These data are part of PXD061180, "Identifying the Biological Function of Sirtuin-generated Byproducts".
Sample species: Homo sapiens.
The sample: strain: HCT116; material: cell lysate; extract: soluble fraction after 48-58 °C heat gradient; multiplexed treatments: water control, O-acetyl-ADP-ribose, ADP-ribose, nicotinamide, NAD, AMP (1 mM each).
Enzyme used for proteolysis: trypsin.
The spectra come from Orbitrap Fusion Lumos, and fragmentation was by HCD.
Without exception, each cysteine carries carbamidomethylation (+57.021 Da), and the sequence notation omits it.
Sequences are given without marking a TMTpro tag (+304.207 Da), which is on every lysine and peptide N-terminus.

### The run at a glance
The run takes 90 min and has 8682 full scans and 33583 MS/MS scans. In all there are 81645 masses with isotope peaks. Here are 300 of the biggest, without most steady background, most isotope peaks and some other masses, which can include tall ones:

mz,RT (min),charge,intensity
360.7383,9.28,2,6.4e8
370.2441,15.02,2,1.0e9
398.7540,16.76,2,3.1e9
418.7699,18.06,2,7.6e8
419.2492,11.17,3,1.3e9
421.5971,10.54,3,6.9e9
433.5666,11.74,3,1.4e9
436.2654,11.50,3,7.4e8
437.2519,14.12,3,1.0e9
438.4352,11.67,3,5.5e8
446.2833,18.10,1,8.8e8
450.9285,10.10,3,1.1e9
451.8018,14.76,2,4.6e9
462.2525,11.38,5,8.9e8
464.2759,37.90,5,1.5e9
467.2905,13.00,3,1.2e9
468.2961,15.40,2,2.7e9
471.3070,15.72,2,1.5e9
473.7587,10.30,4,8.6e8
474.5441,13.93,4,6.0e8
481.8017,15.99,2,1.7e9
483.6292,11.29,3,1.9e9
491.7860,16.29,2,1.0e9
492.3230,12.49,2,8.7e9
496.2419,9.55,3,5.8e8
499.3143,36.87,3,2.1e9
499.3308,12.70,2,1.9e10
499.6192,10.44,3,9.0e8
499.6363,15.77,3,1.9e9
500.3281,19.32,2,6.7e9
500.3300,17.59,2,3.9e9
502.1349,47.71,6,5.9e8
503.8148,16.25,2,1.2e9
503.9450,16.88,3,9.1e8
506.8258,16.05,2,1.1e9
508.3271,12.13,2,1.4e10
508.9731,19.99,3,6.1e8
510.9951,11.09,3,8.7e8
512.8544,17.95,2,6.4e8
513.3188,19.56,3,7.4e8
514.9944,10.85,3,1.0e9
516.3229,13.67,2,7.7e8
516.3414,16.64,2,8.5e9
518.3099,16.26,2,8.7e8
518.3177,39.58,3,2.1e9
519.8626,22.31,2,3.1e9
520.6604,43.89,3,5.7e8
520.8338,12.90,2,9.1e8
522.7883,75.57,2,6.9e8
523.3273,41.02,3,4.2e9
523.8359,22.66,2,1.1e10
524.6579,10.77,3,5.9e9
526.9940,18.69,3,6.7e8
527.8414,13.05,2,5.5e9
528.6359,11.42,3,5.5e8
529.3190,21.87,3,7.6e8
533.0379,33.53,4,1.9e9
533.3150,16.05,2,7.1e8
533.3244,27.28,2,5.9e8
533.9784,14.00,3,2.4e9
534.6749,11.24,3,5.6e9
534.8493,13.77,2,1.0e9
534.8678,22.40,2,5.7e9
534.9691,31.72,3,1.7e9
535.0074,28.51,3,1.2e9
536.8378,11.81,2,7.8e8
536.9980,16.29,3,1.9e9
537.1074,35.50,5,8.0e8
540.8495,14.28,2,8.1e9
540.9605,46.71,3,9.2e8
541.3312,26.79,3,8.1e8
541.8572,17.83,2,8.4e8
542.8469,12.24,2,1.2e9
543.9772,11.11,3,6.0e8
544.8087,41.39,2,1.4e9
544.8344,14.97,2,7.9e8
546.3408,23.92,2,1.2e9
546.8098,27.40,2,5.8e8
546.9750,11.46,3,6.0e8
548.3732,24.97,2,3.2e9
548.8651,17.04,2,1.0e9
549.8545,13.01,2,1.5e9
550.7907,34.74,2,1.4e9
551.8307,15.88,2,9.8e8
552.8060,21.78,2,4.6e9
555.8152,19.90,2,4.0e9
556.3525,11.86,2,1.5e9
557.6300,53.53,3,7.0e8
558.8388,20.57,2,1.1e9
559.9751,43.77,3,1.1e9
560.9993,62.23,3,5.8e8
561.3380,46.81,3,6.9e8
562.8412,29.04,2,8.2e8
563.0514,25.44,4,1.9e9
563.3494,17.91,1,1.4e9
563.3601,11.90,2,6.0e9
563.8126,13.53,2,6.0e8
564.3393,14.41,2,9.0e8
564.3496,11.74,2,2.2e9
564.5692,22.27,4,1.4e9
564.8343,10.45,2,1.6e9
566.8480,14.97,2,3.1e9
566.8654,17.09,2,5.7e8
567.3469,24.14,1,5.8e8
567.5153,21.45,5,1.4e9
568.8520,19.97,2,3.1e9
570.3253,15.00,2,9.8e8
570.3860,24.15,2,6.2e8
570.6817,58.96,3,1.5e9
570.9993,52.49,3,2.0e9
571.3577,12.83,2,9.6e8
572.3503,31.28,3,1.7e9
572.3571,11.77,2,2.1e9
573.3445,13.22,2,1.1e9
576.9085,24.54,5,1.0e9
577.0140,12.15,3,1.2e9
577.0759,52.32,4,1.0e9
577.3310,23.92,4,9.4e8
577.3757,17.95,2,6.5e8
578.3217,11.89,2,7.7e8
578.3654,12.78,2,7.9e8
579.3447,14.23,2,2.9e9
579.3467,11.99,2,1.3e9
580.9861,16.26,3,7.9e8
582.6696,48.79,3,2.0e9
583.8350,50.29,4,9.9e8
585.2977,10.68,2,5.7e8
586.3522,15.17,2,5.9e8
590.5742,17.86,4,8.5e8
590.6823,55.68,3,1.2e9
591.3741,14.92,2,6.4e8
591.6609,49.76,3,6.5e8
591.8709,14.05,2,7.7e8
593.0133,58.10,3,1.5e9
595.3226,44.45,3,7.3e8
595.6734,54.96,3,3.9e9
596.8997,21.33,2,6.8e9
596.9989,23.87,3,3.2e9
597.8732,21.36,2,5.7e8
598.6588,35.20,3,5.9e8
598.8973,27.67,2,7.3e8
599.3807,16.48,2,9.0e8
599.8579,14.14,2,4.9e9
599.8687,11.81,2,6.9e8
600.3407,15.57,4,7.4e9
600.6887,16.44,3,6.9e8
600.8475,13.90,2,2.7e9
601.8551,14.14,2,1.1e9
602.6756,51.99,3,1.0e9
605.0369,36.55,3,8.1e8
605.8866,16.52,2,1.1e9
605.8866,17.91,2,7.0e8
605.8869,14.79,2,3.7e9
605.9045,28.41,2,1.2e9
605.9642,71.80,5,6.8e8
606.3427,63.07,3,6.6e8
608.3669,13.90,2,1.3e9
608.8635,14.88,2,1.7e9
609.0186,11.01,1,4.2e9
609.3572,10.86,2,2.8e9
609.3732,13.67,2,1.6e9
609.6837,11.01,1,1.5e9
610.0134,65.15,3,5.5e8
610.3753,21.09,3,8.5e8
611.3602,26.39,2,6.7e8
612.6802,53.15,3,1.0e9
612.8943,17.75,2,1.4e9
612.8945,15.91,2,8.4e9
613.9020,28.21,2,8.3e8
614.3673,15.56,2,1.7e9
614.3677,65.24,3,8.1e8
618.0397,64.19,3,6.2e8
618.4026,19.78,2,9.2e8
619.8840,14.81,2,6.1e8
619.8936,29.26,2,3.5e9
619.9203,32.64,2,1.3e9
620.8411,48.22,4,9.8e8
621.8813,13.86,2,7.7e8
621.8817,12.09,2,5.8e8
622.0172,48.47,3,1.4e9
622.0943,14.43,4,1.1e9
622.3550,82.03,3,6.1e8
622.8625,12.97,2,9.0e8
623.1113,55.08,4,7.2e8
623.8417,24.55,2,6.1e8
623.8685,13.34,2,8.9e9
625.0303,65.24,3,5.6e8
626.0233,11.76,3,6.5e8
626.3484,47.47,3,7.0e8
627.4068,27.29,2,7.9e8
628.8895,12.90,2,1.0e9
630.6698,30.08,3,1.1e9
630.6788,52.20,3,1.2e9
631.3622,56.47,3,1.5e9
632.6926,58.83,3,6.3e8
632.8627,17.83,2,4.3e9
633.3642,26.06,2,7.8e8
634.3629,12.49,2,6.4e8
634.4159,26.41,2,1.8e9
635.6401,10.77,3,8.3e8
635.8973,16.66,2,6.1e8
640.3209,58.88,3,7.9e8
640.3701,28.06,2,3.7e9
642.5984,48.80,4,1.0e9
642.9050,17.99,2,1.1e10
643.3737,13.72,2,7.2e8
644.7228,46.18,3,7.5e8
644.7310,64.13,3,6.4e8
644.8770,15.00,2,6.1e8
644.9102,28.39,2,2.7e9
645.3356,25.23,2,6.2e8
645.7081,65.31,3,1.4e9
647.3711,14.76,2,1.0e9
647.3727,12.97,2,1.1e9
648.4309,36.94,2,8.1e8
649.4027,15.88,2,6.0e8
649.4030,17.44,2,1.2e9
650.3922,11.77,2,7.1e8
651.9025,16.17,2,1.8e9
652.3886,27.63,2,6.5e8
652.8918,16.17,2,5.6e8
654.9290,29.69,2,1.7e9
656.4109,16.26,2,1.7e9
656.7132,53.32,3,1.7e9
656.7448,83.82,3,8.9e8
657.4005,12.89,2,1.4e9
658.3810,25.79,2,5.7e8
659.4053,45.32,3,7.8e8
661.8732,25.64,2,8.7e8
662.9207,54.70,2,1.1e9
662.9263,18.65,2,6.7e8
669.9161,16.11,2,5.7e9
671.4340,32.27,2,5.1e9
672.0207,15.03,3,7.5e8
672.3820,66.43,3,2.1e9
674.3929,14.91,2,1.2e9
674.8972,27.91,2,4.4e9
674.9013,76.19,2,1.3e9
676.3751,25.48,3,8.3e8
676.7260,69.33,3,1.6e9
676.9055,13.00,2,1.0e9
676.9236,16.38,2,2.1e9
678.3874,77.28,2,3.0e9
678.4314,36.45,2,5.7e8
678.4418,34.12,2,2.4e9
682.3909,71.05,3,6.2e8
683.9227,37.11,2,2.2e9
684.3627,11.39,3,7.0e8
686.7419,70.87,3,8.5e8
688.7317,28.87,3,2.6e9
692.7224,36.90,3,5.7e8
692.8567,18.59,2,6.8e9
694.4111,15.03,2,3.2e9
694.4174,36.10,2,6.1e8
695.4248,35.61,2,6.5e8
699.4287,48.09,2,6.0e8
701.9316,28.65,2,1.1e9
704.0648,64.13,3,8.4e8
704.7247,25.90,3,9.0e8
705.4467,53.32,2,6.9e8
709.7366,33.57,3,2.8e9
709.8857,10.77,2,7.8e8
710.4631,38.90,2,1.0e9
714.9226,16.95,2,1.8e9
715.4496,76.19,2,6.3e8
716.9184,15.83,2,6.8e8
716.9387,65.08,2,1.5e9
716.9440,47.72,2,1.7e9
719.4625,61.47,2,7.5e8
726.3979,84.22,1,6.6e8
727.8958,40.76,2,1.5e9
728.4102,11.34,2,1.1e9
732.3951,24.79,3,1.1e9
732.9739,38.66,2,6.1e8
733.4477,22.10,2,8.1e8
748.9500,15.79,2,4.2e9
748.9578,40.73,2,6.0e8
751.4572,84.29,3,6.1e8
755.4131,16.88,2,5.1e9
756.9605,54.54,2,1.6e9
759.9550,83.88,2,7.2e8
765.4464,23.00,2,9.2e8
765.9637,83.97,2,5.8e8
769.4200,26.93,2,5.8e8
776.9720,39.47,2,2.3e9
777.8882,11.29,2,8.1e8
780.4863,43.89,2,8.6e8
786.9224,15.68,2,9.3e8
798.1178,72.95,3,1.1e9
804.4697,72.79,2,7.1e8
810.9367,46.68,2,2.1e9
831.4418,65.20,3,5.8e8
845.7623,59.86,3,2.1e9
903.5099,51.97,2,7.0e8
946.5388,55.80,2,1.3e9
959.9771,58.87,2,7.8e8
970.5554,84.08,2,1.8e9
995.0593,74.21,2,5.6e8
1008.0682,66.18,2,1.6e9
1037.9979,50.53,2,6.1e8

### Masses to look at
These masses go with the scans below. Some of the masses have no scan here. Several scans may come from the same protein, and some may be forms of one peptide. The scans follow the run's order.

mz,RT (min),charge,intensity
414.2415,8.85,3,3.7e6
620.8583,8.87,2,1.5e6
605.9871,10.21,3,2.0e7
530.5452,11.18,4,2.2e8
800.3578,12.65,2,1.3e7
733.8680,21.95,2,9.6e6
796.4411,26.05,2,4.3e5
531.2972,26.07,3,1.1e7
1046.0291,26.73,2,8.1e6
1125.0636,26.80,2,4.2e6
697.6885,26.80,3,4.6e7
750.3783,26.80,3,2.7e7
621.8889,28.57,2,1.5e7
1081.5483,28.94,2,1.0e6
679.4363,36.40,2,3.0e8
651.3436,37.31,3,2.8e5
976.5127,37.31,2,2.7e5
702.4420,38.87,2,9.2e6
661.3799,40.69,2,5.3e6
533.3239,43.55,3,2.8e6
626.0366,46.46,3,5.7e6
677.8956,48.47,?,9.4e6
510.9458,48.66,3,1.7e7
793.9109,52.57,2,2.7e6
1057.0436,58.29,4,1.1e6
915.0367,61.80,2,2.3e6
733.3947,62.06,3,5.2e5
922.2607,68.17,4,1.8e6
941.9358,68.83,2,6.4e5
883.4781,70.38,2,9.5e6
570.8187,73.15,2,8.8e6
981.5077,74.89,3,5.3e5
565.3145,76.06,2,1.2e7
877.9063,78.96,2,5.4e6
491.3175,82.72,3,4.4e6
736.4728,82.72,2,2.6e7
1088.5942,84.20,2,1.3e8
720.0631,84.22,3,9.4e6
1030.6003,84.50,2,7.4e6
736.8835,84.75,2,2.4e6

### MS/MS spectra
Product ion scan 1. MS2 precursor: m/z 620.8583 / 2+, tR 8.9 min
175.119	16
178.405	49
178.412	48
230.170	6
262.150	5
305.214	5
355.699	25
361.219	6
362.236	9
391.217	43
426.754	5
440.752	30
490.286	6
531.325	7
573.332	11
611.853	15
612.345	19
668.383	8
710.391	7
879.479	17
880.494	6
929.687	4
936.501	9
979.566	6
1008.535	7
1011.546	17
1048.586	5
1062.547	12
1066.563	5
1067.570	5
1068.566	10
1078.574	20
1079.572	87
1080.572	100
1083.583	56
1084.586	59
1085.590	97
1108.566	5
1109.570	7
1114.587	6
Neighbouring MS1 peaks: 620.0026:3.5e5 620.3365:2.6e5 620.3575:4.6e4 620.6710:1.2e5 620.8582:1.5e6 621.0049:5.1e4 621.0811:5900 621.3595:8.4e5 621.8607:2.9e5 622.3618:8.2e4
Top candidate: GPNHAVVSR (0.99)
Labelled peaks:
175.119 → y1
262.150 → y2
305.214 → whole tag
355.699 → b4(2+)
361.219 → y3
362.236 → b1
391.217 → b5(2+)
440.752 → b6(2+)
490.286 → b7(2+)
531.325 → y5
573.332 → b3
611.853 → precursor-H2O(2+)
612.345 → precursor-NH3(2+)
668.383 → y6
710.391 → b4
879.479 → y8
880.494 → b6
979.566 → b7
1048.586 → b8-H2O

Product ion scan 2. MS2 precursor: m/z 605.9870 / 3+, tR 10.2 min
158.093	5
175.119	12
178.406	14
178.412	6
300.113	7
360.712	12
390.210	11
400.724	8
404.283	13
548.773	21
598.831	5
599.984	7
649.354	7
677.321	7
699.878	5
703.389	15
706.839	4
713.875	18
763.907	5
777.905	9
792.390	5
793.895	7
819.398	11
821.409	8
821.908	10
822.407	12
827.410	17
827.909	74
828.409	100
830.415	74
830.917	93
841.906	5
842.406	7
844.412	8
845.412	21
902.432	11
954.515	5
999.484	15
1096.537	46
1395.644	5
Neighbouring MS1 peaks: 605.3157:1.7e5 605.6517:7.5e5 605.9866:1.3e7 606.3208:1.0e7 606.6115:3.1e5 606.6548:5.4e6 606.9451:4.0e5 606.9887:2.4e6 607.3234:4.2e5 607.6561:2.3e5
Top candidate: VCRPPGPAGTEQSR (0.99)
Labelled peaks:
158.093 → y1-NH3
175.119 → y1
360.712 → b3(2+)
390.210 → y3
400.724 → b4-NH3(2+)
404.283 → b1
548.773 → y11(2+)
598.831 → b9(2+)
599.984 → precursor-H2O(3+)
649.354 → b10(2+)
677.321 → y6
703.389 → b3-NH3
706.839 → y13(2+)
713.875 → b11(2+)
777.905 → b12(2+)
845.412 → y8
902.432 → y9
954.515 → b6-NH3
999.484 → y10
1096.537 → y11
1395.644 → y13-NH3

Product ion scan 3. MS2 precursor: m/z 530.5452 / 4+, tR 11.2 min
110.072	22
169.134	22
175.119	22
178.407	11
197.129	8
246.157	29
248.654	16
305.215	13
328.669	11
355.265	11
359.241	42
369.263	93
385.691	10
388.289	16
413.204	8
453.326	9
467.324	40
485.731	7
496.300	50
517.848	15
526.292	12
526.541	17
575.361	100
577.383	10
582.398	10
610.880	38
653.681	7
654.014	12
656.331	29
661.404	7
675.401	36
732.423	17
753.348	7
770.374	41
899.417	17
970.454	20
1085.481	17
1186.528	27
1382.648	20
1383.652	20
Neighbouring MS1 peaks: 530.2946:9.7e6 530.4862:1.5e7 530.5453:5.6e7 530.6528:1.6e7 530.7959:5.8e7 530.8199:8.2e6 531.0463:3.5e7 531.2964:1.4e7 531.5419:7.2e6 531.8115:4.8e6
Top candidate: KPVTDAENCHLAR (0.99)
Labelled peaks:
110.072 → imm. H
169.134 → int PV-CO
175.119 → y1
197.129 → int PV
246.157 → y2
248.654 → y4(2+)
305.215 → whole tag
328.669 → y5(2+)
359.241 → y3
369.263 → b1(2+)
385.691 → y6(2+)
413.204 → int PVTD
467.324 → b3(2+)
485.731 → y8(2+)
496.300 → y4
517.848 → b4(2+)
526.292 → precursor-NH3(4+)
526.541 → precursor-NH3(4+)+i
575.361 → b5(2+)
610.880 → b6(2+)
656.331 → y5
675.401 → b7(2+)
732.423 → b8(2+)
753.348 → y6-NH3
770.374 → y6
899.417 → y7
970.454 → y8
1085.481 → y9
1186.528 → y10
1382.648 → y12
1383.652 → y12+i

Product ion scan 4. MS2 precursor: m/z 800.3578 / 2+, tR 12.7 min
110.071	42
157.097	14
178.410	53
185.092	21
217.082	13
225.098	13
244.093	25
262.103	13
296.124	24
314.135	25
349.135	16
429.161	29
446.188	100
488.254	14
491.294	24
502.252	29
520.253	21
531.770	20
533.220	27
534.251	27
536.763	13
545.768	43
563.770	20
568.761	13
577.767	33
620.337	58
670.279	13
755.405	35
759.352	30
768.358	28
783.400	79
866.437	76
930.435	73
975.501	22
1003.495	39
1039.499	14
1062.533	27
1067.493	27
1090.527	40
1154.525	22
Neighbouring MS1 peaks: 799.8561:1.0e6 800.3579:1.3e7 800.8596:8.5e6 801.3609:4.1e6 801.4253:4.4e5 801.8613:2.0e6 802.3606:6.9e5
Top candidate: WEYM(+15.99)HSPSEN (0.99)
Labelled peaks:
110.071 → imm. H
157.097 → int SP-CO
185.092 → int SP
217.082 → int SE
225.098 → int HS
244.093 → y2-H2O
262.103 → y2
296.124 → int PSE-H2O
314.135 → int PSE
349.135 → y3
429.161 → y4-NH3
446.188 → y4
491.294 → b1
533.220 → y5
534.251 → b5(2+)
568.761 → b6-H2O(2+)
577.767 → b6(2+)
620.337 → b2
670.279 → y6
755.405 → a3
768.358 → precursor-CH4SO(2+)
783.400 → b3
866.437 → b4-CH4SO
930.435 → b4
1003.495 → b5-CH4SO
1039.499 → a5
1067.493 → b5
1090.527 → b6-CH4SO
1154.525 → b6

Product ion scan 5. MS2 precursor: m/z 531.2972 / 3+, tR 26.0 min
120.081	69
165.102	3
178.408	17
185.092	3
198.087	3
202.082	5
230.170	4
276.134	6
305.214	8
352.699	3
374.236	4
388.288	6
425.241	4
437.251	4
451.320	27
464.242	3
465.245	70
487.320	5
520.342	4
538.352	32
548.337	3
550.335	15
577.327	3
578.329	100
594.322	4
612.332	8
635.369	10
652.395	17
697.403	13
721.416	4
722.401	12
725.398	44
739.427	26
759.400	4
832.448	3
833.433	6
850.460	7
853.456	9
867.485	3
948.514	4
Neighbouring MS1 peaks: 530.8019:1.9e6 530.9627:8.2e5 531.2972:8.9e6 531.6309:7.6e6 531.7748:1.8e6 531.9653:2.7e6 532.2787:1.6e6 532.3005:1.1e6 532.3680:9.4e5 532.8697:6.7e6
Top candidate: CLFQSNSK (0.99)
Labelled peaks:
120.081 → imm. F
202.082 → int SN
276.134 → int FQ
305.214 → whole tag
425.241 → y5-H2O(2+)
437.251 → a1
451.320 → y1
465.245 → b1
520.342 → y2-H2O
538.352 → y2
550.335 → a2
578.329 → b2
635.369 → y3-NH3
652.395 → y3
697.403 → a3
721.416 → y4-H2O
722.401 → y4-NH3
725.398 → b3
739.427 → y4
850.460 → y5-NH3
853.456 → b4
867.485 → y5

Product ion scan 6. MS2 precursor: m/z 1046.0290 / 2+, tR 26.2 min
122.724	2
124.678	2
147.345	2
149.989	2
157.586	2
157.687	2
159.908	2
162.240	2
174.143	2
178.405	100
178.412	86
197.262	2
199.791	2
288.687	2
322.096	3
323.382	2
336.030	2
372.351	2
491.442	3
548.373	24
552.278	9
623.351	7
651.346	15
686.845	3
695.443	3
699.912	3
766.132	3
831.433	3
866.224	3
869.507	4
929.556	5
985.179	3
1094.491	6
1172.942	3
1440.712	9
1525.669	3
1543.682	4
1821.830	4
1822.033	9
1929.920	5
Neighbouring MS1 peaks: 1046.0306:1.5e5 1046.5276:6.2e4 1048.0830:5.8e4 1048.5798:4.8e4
Top candidate: SCVPCADQSSFPK (0.99)
Labelled peaks:
548.373 → y2
552.278 → b2
623.351 → a3
651.346 → b3
695.443 → y3
869.507 → y5
1094.491 → b7
1440.712 → y10
1525.669 → b11-H2O
1543.682 → b11

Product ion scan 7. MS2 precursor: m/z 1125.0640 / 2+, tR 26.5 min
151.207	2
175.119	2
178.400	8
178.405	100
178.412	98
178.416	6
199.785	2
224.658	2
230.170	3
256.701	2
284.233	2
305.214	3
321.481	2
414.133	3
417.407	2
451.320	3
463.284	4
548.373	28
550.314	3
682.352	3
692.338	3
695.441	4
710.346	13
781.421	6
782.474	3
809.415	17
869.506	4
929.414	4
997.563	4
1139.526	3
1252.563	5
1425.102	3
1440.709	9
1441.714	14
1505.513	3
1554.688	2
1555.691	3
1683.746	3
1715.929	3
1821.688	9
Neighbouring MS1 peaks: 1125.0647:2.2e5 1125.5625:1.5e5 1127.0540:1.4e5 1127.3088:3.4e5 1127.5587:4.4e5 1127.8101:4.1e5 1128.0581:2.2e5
Relative to scan 6, this peptide measures about 158.07 Da heavier. The peaks in common include scan 6's y2, y3, y5 and y10. Moved by the same mass: that scan's b2 to 710.346 (b4 here), b3 to 809.415 (b5 here), b7 to 1252.563 (b9 here).
Top candidate: SASCVPCADQSSFPK (0.99)
Labelled peaks:
305.214 → whole tag
451.320 → y1
463.284 → b2
548.373 → y2
550.314 → b3
682.352 → a4
692.338 → b4-H2O
695.441 → y3
710.346 → b4
781.421 → a5
782.474 → y4
809.415 → b5
869.506 → y5
997.563 → y6
1252.563 → b9
1440.709 → y10
1441.714 → y10+i
1554.688 → b12
1555.691 → b12+i
1683.746 → b13-H2O

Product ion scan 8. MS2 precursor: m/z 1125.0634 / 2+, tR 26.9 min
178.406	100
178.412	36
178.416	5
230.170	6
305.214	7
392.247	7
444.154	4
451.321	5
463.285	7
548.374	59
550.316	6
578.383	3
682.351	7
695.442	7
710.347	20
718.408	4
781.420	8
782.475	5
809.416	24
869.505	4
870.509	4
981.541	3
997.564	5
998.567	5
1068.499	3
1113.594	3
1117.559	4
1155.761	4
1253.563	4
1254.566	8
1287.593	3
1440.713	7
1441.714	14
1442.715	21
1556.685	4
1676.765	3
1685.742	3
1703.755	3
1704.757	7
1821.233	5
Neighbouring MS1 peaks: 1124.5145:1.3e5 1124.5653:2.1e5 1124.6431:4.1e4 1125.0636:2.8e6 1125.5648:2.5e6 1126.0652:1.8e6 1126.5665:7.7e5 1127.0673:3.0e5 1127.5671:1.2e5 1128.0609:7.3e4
The same precursor as scan 7 and at about the same time. Recurring here: that scan's b5, y1, y2, y3, y4, y5, y6 and y10.
Top candidate: SASCVPCADQSSFPK (0.99)
Labelled peaks:
305.214 → whole tag
392.247 → b1
444.154 → int PCAD
451.321 → y1
463.285 → b2
548.374 → y2
550.316 → b3
682.351 → a4
695.442 → y3
710.347 → b4
781.420 → a5
782.475 → y4
809.416 → b5
869.505 → y5
870.509 → y5+i
997.564 → y6
998.567 → y6+i
1440.713 → y10

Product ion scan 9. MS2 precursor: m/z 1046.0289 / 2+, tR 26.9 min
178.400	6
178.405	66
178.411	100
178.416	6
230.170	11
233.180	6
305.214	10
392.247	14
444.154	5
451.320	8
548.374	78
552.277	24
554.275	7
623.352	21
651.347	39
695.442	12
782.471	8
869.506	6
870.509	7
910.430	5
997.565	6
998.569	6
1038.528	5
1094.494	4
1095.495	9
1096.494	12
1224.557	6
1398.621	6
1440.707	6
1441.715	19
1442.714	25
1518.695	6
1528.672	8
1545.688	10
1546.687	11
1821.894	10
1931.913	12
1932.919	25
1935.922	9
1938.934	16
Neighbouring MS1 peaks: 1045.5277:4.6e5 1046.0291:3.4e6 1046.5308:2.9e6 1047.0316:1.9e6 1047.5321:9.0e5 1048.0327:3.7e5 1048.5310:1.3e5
The same precursor as scan 6. Recurring here: that scan's b2, b3, b7, y2, y3, y5 and y10.
Top candidate: SCVPCADQSSFPK (0.99)
Labelled peaks:
305.214 → whole tag
392.247 → b1
444.154 → int PCAD
451.320 → y1
548.374 → y2
552.277 → b2
623.352 → a3
651.347 → b3
695.442 → y3
782.471 → y4
869.506 → y5
997.565 → y6
998.569 → y6+i
1094.494 → b7
1440.707 → y10

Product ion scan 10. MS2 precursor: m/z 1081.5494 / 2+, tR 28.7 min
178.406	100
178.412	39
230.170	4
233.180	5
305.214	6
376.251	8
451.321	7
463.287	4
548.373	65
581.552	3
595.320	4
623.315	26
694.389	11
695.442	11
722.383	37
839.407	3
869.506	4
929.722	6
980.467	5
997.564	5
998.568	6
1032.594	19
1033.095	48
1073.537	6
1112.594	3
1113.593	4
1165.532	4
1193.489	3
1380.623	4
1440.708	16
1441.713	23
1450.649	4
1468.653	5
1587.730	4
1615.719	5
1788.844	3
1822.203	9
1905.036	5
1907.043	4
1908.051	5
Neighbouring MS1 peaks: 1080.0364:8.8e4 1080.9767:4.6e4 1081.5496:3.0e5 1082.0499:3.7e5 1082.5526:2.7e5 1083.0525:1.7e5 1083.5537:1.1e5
Compared with scan 6, the neutral mass is about 71.04 Da heavier. The peaks in common include that scan's y2, y3, y5 and y10. Moved by the same mass: scan 6's b2 to 623.315 (b3 here), b3 to 722.383 (b4 here), b7 to 1165.532 (b8 here).
Top candidate: ASCVPCADQSSFPK (0.99)
Labelled peaks:
305.214 → whole tag
376.251 → b1
451.321 → y1
463.287 → b2
548.373 → y2
595.320 → a3
623.315 → b3
694.389 → a4
695.442 → y3
722.383 → b4
869.506 → y5
997.564 → y6
998.568 → y6+i
1112.594 → y7
1165.532 → b8
1380.623 → b10
1440.708 → y10
1441.713 → y10+i

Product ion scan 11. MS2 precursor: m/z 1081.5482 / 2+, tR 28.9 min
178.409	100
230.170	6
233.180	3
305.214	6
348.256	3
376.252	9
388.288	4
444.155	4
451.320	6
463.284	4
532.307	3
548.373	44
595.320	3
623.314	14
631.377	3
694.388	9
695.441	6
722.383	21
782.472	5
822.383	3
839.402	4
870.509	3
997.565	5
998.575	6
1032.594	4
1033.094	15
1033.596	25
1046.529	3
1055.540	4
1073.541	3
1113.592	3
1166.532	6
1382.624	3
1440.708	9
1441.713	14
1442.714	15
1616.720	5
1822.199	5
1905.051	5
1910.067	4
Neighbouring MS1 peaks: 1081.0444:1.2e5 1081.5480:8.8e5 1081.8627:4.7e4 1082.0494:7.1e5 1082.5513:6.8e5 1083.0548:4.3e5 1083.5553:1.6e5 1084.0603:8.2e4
Same precursor as scan 10 and at about the same time. Recurring here: scan 10's b2, b3, b4, y1, y2, y3, y6 and y10.
Top candidate: ASCVPCADQSSFPK (0.99)
Labelled peaks:
305.214 → whole tag
348.256 → a1
376.252 → b1
444.155 → int PCAD
451.320 → y1
463.284 → b2
548.373 → y2
595.320 → a3
623.314 → b3
694.388 → a4
695.441 → y3
722.383 → b4
782.472 → y4
997.565 → y6
1440.708 → y10
1441.713 → y10+i
1442.714 → y10+2i

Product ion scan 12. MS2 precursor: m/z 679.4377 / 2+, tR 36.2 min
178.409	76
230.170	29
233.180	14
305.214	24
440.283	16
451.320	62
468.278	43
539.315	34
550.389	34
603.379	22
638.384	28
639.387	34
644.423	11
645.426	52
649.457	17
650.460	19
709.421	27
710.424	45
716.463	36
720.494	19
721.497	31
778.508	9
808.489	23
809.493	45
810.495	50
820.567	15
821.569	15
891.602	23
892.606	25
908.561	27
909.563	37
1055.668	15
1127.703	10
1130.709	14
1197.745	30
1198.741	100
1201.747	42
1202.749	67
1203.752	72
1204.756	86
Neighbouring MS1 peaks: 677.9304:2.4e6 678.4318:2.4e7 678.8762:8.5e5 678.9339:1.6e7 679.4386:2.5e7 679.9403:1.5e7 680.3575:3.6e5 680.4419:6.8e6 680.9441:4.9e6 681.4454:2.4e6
Top candidate: YAVAVVK (0.99)
Labelled peaks:
305.214 → whole tag
440.283 → a1
451.320 → y1
468.278 → b1
539.315 → b2
550.389 → y2
638.384 → b3
649.457 → y3
709.421 → b4
720.494 → y4
808.489 → b5

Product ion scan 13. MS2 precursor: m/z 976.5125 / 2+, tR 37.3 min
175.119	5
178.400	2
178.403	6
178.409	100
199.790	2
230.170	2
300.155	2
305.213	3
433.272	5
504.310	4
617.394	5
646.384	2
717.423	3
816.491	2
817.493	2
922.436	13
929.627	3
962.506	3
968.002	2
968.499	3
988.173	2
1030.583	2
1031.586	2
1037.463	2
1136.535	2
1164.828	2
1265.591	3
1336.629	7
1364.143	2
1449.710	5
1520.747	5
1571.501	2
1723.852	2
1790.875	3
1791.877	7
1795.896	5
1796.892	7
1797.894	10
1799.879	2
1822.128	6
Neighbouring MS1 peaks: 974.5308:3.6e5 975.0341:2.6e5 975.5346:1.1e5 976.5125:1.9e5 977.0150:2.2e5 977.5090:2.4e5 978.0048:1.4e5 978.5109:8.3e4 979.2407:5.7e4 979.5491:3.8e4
Top candidate: QALAQVDGGANFSVDR (0.90)
Labelled peaks:
175.119 → y1
305.213 → whole tag
433.272 → b1
504.310 → b2
617.394 → b3
816.491 → b5
817.493 → b5+i
922.436 → y9
968.002 → precursor-NH3(2+)
968.499 → precursor-NH3(2+)+i
1030.583 → b7
1031.586 → b7+i
1037.463 → y10
1136.535 → y11

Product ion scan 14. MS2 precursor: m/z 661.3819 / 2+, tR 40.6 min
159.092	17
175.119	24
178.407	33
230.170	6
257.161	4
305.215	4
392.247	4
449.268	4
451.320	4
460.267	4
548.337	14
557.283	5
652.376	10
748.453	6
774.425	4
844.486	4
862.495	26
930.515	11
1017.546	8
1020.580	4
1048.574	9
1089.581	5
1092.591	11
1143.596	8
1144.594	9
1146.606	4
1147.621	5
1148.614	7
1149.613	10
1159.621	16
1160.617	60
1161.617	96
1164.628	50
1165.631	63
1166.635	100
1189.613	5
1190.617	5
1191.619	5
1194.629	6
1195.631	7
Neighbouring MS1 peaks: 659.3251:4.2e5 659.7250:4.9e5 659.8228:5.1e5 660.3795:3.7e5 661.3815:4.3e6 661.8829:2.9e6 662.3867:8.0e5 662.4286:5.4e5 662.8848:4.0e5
Top candidate: SGVISNWVR (0.99)
Labelled peaks:
159.092 → imm. W
175.119 → y1
257.161 → y2-NH3
305.215 → whole tag
392.247 → b1
449.268 → b2
460.267 → y3
548.337 → b3
557.283 → y4-NH3
652.376 → precursor-H2O(2+)
748.453 → b5
774.425 → y6
844.486 → b6-H2O
862.495 → b6
930.515 → y8
1020.580 → a7
1048.574 → b7

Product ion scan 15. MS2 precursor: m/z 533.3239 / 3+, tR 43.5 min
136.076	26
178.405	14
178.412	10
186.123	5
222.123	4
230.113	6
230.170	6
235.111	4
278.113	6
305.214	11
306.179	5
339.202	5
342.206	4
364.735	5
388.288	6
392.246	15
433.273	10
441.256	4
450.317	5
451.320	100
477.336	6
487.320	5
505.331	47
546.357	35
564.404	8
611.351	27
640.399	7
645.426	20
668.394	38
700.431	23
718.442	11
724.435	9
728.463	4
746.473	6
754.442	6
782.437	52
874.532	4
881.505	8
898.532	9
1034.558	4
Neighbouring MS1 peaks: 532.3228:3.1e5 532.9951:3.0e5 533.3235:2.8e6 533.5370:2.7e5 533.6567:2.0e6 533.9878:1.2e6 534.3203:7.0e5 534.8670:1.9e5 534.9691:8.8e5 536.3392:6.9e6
Top candidate: GALVTQLCK (0.99)
Labelled peaks:
305.214 → whole tag
306.179 → y2(2+)
433.273 → b2
451.320 → y1
546.357 → b3
611.351 → y2
645.426 → b4
724.435 → y3
728.463 → b5-H2O
746.473 → b5
874.532 → b6

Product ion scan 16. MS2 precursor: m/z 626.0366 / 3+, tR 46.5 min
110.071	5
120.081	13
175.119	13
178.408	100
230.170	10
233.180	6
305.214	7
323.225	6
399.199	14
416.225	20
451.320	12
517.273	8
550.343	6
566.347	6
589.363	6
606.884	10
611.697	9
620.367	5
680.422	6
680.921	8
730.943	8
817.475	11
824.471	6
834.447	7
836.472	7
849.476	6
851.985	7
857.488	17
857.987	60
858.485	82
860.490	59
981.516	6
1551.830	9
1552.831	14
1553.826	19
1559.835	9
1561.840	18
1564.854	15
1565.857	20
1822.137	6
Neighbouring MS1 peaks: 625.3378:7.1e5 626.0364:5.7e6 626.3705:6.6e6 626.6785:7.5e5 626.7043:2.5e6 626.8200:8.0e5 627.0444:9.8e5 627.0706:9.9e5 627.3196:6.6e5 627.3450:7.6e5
Top candidate: GTKFGLFTPGSR (0.99)
Labelled peaks:
120.081 → imm. F
175.119 → y1
305.214 → whole tag
399.199 → y4-NH3
416.225 → y4
517.273 → y5
550.343 → b5(2+)
606.884 → b6(2+)
620.367 → precursor-NH3(3+)
680.422 → b7(2+)
680.921 → b7(2+)+i
730.943 → b8(2+)
834.447 → y8
981.516 → y9

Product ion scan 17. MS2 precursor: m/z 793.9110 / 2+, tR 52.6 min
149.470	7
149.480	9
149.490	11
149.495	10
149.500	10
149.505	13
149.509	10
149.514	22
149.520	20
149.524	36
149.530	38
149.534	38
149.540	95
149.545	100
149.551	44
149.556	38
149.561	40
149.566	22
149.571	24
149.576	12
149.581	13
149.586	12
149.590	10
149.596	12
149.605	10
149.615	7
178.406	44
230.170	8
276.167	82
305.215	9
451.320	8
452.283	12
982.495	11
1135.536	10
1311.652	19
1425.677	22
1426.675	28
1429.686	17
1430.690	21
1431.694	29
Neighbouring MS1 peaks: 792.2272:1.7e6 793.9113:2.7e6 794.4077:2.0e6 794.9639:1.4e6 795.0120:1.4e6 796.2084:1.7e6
Top candidate: FWTNELTDTR (0.90)
Labelled peaks:
276.167 → y2
305.215 → whole tag
452.283 → b1
982.495 → b5
1135.536 → y9
1311.652 → b8

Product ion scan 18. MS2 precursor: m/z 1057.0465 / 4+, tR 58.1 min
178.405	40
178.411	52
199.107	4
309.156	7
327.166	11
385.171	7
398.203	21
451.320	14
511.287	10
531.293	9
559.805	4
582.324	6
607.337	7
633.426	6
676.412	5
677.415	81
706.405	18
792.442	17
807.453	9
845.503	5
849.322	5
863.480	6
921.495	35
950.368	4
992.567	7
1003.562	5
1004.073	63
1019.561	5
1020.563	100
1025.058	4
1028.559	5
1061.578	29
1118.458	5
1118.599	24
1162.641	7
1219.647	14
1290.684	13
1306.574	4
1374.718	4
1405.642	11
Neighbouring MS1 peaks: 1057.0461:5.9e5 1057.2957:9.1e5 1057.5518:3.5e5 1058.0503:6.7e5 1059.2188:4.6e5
Top candidate: NTSVTNVPNM(+15.99)SQM(+15.99)QTSVGIVPTQAIATGPTADPEK (0.90)
Labelled peaks:
199.107 → int PT
309.156 → int PTQ-H2O
327.166 → int PTQ
385.171 → int PTAD
398.203 → int PTQA
451.320 → y1
511.287 → int PTQAI
531.293 → y7(2+)
559.805 → y8(2+)
582.324 → int PTQAIA
607.337 → b3
677.415 → y3
706.405 → b4
792.442 → y4
807.453 → b5
863.480 → y5
921.495 → b6
992.567 → a7
1020.563 → b7
1061.578 → y7
1118.599 → y8
1219.647 → y9
1290.684 → y10

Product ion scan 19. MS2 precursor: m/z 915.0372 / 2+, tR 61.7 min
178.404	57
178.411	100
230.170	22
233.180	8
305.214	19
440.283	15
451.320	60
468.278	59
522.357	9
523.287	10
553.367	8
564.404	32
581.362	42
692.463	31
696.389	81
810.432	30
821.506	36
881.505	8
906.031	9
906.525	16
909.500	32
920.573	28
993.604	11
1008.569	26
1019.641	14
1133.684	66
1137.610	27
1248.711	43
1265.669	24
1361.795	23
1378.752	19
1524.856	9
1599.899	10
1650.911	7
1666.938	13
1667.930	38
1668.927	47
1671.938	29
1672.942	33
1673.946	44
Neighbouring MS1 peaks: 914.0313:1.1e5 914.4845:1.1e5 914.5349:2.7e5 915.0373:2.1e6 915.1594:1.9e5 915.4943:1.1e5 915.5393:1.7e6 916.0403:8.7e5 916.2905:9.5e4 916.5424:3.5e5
Top candidate: YLN(+0.98)NVVEQLK (0.99)
Labelled peaks:
305.214 → whole tag
440.283 → a1
451.320 → y1
468.278 → b1
553.367 → a2
564.404 → y2
581.362 → b2
692.463 → y3
696.389 → b3
810.432 → b4
821.506 → y4
881.505 → a5
906.031 → precursor-H2O(2+)
906.525 → precursor-NH3(2+)
909.500 → b5
920.573 → y5
1008.569 → b6
1019.641 → y6
1133.684 → y7
1137.610 → b7
1248.711 → y8
1265.669 → b8
1361.795 → y9
1378.752 → b9

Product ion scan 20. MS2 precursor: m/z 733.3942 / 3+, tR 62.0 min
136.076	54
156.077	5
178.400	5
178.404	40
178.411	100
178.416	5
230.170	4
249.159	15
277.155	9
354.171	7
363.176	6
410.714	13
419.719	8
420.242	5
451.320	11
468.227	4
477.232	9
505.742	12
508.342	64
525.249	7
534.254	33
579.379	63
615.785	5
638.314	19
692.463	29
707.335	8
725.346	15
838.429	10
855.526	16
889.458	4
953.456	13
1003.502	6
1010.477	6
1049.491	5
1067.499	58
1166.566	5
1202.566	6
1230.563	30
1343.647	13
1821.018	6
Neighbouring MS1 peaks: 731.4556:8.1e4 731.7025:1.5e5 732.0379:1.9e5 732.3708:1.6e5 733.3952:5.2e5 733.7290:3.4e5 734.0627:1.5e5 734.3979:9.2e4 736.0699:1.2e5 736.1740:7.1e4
Top candidate: DAM(+15.99)SLDGGYLYIAGK (0.99)
Labelled peaks:
136.076 → imm. Y
249.159 → int YL-CO
277.155 → int YL
420.242 → b1
451.320 → y1
508.342 → y2
579.379 → y3
638.314 → b3
692.463 → y4
707.335 → b4-H2O
725.346 → b4
838.429 → b5
855.526 → y5
889.458 → b6-CH4SO
953.456 → b6
1003.502 → b8-CH4SO
1010.477 → b7
1049.491 → b8-H2O
1067.499 → b8
1166.566 → b9-CH4SO
1202.566 → a9
1230.563 → b9
1343.647 → b10

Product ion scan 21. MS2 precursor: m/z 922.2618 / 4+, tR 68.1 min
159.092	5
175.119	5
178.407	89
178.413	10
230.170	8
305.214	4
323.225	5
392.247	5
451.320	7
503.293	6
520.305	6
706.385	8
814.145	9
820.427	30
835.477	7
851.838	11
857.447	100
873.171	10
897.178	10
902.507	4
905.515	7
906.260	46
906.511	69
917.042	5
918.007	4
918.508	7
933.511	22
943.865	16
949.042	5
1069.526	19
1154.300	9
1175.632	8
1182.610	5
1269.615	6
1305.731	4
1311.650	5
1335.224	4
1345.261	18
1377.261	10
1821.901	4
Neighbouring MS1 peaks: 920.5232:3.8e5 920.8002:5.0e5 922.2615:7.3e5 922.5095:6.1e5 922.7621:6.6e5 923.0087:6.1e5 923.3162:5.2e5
Top candidate: SAGWNIPMAKLYKELPDPQESIQR picked at isotope +2 (0.90)
Labelled peaks:
159.092 → imm. W
175.119 → y1
305.214 → whole tag
392.247 → b1
503.293 → y4
520.305 → b3
706.385 → b4
820.427 → b5
857.447 → y7
905.515 → a6
906.511 → a6+i
933.511 → b6
1069.526 → y9
1182.610 → y10
1311.650 → y11

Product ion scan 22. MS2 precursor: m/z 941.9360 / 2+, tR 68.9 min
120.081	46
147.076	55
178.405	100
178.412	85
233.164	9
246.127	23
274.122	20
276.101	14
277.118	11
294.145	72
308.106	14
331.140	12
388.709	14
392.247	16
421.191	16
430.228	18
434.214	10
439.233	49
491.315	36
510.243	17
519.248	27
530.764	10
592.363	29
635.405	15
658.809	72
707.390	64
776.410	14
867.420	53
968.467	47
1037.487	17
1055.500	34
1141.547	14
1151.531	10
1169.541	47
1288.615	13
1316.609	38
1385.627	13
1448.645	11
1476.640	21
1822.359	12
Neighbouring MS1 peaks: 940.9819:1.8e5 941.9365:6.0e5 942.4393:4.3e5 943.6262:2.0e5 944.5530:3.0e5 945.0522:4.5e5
Top candidate: SVTDCTSNFCLFQ (0.99)
Labelled peaks:
120.081 → imm. F
147.076 → y1
246.127 → int CL-CO
274.122 → int CL
277.118 → y2-NH3
294.145 → y2
308.106 → int FC
392.247 → b1
421.191 → int FCL
491.315 → b2
592.363 → b3
707.390 → b4
867.420 → b5
968.467 → b6
1037.487 → b7-H2O
1055.500 → b7
1141.547 → a8
1151.531 → b8-H2O
1169.541 → b8
1288.615 → a9
1316.609 → b9
1448.645 → a10
1476.640 → b10

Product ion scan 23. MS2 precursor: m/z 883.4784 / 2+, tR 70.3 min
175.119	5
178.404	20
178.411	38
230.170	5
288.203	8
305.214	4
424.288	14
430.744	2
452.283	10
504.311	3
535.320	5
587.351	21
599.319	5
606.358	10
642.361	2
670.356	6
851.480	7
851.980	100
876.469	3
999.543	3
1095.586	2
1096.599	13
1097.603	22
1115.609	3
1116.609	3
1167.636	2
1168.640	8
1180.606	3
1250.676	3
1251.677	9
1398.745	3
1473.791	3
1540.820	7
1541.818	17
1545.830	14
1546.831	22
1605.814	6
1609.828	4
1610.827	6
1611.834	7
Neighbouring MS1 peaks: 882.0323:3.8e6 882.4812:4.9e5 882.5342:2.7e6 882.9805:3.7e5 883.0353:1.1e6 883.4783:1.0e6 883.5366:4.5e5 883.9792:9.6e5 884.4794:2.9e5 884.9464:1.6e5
Top candidate: FM(+15.99)APPVTDLGELR (0.99)
Labelled peaks:
175.119 → y1
288.203 → y2
305.214 → whole tag
424.288 → a1
452.283 → b1
535.320 → b2-CH4SO
587.351 → y5
599.319 → b2
606.358 → b3-CH4SO
642.361 → a3
670.356 → b3
851.480 → precursor-CH4SO(2+)
999.543 → y9
1096.599 → y10
1115.609 → b8-CH4SO
1116.609 → b8-CH4SO+i
1167.636 → y11
1250.676 → y12-CH4SO

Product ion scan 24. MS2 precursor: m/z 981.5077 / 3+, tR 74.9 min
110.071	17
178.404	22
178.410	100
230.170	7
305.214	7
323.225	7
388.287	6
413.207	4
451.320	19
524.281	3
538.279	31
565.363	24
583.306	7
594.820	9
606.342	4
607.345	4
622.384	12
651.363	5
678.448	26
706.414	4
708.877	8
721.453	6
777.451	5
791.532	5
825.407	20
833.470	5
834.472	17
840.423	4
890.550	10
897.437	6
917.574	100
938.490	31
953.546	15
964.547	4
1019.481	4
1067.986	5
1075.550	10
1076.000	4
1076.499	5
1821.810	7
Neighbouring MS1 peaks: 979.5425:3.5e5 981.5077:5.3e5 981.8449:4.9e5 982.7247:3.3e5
Top candidate: YDNQIHIIDFDDEN(+0.98)NIINK (0.55) or YDNQIHIIDFDDENN(+0.98)IINK (0.35)
The fragments leave the site open.
Labelled peaks (top candidate):
110.071 → imm. H
305.214 → whole tag
451.320 → y1
538.279 → b6(2+)
565.363 → y2
583.306 → b2
594.820 → b7(2+)
651.363 → b8(2+)
678.448 → y3
708.877 → b9(2+)
791.532 → y4
825.407 → b4
897.437 → b12(2+)
938.490 → b5
1019.481 → b14(2+)
1067.986 → b15-NH3(2+)
1075.550 → b6
1076.499 → b15(2+)

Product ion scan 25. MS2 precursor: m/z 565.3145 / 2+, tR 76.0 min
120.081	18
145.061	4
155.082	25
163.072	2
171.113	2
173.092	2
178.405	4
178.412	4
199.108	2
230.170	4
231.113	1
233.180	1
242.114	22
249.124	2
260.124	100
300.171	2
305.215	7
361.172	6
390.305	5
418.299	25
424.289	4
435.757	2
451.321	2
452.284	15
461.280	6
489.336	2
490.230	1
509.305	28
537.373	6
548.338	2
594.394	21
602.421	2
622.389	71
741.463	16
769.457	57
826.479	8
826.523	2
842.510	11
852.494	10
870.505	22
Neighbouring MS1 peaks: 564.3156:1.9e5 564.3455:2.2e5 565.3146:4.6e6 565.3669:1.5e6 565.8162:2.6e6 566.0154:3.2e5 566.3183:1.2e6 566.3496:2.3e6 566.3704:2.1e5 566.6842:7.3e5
Top candidate: FGLFTPGS (0.99)
Labelled peaks:
120.081 → imm. F
145.061 → y2-H2O
155.082 → int PG
163.072 → y2
171.113 → int GL
199.108 → int TP
231.113 → int FT-H2O
242.114 → y3-H2O
249.124 → int FT
260.124 → y3
305.215 → whole tag
361.172 → y4
424.289 → a1
452.284 → b1
490.230 → y5-H2O
509.305 → b2
594.394 → a3
622.389 → b3
741.463 → a4
769.457 → b4
842.510 → a5
852.494 → b5-H2O
870.505 → b5

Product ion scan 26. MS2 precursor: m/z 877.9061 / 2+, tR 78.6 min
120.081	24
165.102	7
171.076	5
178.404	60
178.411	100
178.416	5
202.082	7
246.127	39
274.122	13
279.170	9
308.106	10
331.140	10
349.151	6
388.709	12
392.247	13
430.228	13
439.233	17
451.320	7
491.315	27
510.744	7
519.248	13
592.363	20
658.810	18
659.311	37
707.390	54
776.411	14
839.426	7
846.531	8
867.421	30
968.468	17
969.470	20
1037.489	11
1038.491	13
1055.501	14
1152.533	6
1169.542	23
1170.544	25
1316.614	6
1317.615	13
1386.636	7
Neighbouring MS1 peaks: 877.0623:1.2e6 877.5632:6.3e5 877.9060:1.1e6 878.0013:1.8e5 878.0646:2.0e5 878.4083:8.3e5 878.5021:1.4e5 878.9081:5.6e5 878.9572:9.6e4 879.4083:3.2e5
Against scan 22, the neutral mass is about 128.06 Da lighter. Recurring here: scan 22's b2, b3, b4, b5, b6, b7, b8 and b9.
Top candidate: SVTDCTSNFCLF (0.99)
Labelled peaks:
120.081 → imm. F
279.170 → y2
331.140 → int SNF-H2O
349.151 → int SNF
392.247 → b1
491.315 → b2
592.363 → b3
707.390 → b4
839.426 → a5
867.421 → b5
968.468 → b6
969.470 → b6+i
1037.489 → b7-H2O
1038.491 → b7-H2O+i
1055.501 → b7
1169.542 → b8
1170.544 → b8+i
1316.614 → b9

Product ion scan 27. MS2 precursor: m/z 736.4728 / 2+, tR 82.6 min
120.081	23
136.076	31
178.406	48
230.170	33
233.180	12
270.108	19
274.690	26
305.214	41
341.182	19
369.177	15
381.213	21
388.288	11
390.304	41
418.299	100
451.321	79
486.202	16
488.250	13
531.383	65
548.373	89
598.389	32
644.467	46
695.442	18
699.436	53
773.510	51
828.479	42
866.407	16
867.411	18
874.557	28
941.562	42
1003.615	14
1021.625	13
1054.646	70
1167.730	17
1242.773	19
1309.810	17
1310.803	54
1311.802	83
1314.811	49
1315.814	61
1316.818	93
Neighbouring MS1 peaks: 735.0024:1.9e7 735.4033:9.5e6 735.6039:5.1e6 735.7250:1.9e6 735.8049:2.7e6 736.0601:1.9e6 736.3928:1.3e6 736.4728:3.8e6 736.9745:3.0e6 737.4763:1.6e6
Top candidate: ILLETFK (0.99)
Labelled peaks:
120.081 → imm. F
305.214 → whole tag
390.304 → a1
418.299 → b1
451.321 → y1
531.383 → b2
598.389 → y2
644.467 → b3
699.436 → y3
773.510 → b4
828.479 → y4
874.557 → b5
941.562 → y5
1003.615 → b6-H2O
1021.625 → b6
1054.646 → y6

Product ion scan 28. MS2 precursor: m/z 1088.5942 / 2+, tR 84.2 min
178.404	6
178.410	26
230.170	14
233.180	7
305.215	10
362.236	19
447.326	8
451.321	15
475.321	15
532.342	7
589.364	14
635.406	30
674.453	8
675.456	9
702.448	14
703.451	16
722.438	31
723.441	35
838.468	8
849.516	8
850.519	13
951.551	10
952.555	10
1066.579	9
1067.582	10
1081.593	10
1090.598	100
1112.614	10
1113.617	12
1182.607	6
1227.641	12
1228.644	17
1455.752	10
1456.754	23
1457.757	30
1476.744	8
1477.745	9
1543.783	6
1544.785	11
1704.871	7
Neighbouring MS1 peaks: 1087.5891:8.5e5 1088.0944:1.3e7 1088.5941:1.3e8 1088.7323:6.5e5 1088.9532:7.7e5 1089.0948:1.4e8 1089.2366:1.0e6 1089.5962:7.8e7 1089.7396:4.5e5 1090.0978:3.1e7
Top candidate: GIGGIFFDDLDSPSK (0.99)
Labelled peaks:
305.215 → whole tag
362.236 → b1
447.326 → a2
451.321 → y1
475.321 → b2
532.342 → b3
589.364 → b4
635.406 → y3
674.453 → a5
702.448 → b5
722.438 → y4
849.516 → b6

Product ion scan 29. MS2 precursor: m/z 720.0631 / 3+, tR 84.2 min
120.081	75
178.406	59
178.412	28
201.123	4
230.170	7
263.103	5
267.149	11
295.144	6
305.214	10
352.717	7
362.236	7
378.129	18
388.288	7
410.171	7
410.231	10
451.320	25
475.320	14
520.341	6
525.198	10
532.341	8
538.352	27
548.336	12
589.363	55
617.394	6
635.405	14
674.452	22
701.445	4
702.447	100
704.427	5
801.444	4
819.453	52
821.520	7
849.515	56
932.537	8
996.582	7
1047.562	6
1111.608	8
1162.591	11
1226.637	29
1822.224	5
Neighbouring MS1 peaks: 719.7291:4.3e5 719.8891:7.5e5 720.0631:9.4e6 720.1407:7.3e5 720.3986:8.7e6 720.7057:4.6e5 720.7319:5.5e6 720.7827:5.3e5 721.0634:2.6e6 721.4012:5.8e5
Against scan 28, this peptide measures about 18.01 Da lighter. The peaks in common include that scan's b1, b2, b3, b4, b5, b6, y1 and y3. Moved by the same mass: that scan's y4 to 704.427.
Top candidate: GIGGIFFDDLDS(-18.01)PSK (0.85) or GIGGIFFDDLD(-18.01)SPSK (0.05)
The fragments leave the site open.
Labelled peaks (top candidate):
120.081 → imm. F
263.103 → int FD
267.149 → int FF-CO
295.144 → int FF
305.214 → whole tag
352.717 → y4(2+)
362.236 → b1
378.129 → int FDD
410.171 → int FFD
410.231 → y5(2+)
451.320 → y1
475.320 → b2
520.341 → y2-H2O
525.198 → int FFDD
532.341 → b3
538.352 → y2
589.363 → b4
617.394 → y3-H2O
635.405 → y3
674.452 → a5
702.447 → b5
704.427 → y4
801.444 → y5-H2O
819.453 → y5
821.520 → a6
849.515 → b6
932.537 → y6
996.582 → b7
1047.562 → y7
1111.608 → b8
1162.591 → y8
1226.637 → b9

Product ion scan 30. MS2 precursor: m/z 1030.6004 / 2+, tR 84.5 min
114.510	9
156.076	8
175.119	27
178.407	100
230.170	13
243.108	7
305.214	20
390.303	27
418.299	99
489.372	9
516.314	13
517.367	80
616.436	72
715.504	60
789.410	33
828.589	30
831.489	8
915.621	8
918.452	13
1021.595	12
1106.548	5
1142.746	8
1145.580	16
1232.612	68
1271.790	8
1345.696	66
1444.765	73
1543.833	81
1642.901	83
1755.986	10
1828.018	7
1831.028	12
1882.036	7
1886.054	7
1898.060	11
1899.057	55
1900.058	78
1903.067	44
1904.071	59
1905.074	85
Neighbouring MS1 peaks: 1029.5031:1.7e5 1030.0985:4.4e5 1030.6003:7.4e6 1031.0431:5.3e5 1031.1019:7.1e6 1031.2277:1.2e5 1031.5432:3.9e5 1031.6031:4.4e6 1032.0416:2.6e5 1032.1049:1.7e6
Top candidate: LVVVISNIESGEVLER (0.99)
Labelled peaks:
175.119 → y1
305.214 → whole tag
390.303 → a1
418.299 → b1
489.372 → a2
516.314 → y4
517.367 → b2
616.436 → b3
715.504 → b4
789.410 → y7
828.589 → b5
915.621 → b6
918.452 → y8
1021.595 → precursor-H2O(2+)
1142.746 → b8
1145.580 → y10
1232.612 → y11
1271.790 → b9
1345.696 → y12
1444.765 → y13
1543.833 → y14
1642.901 → y15

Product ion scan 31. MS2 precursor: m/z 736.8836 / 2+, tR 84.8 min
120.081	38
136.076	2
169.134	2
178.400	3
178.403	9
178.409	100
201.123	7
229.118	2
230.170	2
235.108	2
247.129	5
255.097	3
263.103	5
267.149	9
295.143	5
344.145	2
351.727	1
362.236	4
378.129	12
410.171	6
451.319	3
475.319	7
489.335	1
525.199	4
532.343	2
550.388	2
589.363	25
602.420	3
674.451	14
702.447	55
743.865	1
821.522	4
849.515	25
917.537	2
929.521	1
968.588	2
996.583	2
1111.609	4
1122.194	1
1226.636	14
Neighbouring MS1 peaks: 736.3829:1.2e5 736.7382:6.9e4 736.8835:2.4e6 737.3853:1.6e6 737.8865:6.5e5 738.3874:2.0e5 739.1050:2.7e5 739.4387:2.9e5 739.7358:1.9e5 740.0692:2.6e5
Against scan 28, the neutral mass is about 703.42 Da lighter. The peaks in common include that scan's b1, b2, b3, b4, b5 and b6.
Top candidate: GIGGIFFDDLD (0.99)
Labelled peaks:
120.081 → imm. F
229.118 → y2-H2O
235.108 → int FD-CO
247.129 → y2
263.103 → int FD
267.149 → int FF-CO
295.143 → int FF
344.145 → y3-H2O
362.236 → b1
378.129 → int FDD
410.171 → int FFD
475.319 → b2
525.199 → int FFDD
532.343 → b3
589.363 → b4
674.451 → a5
702.447 → b5
821.522 → a6
849.515 → b6
968.588 → a7
996.583 → b7
1111.609 → b8
1226.636 → b9

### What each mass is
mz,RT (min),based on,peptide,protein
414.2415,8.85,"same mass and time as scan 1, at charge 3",GPNHAVVSR,"TF of Bos taurus, a contaminant"
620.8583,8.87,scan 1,GPNHAVVSR,"TF of Bos taurus, a contaminant"
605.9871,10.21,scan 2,VCRPPGPAGTEQSR,CPOX
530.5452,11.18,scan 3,KPVTDAENCHLAR,"TF of Bos taurus, a contaminant"
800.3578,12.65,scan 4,WEYM(+15.99)HSPSEN,CPOX
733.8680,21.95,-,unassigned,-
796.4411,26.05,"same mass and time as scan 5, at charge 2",CLFQSNSK,"TF of Bos taurus, a contaminant"
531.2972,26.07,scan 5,CLFQSNSK,"TF of Bos taurus, a contaminant"
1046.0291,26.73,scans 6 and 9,SCVPCADQSSFPK,"TF of Bos taurus, a contaminant"
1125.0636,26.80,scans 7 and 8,SASCVPCADQSSFPK,"TF of Bos taurus, a contaminant"
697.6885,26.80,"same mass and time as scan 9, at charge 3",SCVPCADQSSFPK,"TF of Bos taurus, a contaminant"
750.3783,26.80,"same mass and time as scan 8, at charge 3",SASCVPCADQSSFPK,"TF of Bos taurus, a contaminant"
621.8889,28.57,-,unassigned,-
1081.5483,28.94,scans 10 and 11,ASCVPCADQSSFPK,"TF of Bos taurus, a contaminant"
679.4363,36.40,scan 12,YAVAVVK,"TF of Bos taurus (or a close relative), a contaminant"
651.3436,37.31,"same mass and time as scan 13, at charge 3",QALAQVDGGANFSVDR,CPOX
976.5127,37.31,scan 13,QALAQVDGGANFSVDR,CPOX
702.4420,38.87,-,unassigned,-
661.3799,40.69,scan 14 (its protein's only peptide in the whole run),SGVISNWVR,MED13 (rests on one peptide)
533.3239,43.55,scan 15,GALVTQLCK,TRAPPC3
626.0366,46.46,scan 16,GTKFGLFTPGSR,CPOX
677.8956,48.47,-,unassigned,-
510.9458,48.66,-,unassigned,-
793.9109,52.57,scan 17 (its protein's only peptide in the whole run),FWTNELTDTR,ZDHHC20 (rests on one peptide)
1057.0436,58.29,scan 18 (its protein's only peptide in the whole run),NTSVTNVPNM(+15.99)SQM(+15.99)QTSVGIVPTQAIATGPTADPEK,CREBBP (rests on one peptide)
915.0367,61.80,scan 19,YLN(+0.98)NVVEQLK,MAD2L1
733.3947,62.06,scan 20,DAM(+15.99)SLDGGYLYIAGK,"TF of Bos taurus, a contaminant"
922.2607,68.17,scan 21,SAGWNIPMAKLYKELPDPQESIQR picked at isotope +2,"TF of Bos taurus, a contaminant"
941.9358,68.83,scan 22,SVTDCTSNFCLFQ,"TF of Bos taurus, a contaminant"
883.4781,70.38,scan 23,FM(+15.99)APPVTDLGELR,CPOX
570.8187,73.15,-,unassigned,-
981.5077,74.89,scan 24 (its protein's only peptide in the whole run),YDNQIHIIDFDDEN(+0.98)NIINK (site uncertain),EIPR1 (rests on one peptide)
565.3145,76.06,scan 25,FGLFTPGS,CPOX
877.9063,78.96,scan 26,SVTDCTSNFCLF,"TF of Bos taurus, a contaminant"
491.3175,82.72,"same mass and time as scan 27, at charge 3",ILLETFK,FANCI
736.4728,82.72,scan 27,ILLETFK,FANCI
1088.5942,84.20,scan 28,GIGGIFFDDLDSPSK,CPOX
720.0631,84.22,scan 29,GIGGIFFDDLDS(-18.01)PSK (site uncertain),CPOX
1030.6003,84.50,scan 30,LVVVISNIESGEVLER,MAD2L1
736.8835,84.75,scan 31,GIGGIFFDDLD,CPOX

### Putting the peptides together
- Scans 1, 3, 5, 6, 7, 8, 9, 10, 11, 12, 20, 21, 22 and 26: 11 peptides of Serotransferrin (TF, Q29443, Bos taurus), a common contaminant. These scans cover residues 114-120, 143-166, 173-187, 409-423, 595-616 and 637-653 of its 704 residues. 1 of the peptides could also come from a close relative.
- Scans 2, 4, 13, 16, 23, 25, 28, 29 and 31: 8 peptides of Oxygen-dependent coproporphyrinogen-III oxidase, mitochondrial (CPOX, P36551). These scans cover residues 47-60, 130-142, 165-180, 333-347, 402-413 and 427-436 of its 454 residues.
- Scans 19 and 30: 2 peptides of Mitotic spindle assembly checkpoint protein MAD2A (MAD2L1, Q13257). These scans cover residues 64-73 and 84-99 of its 205 residues.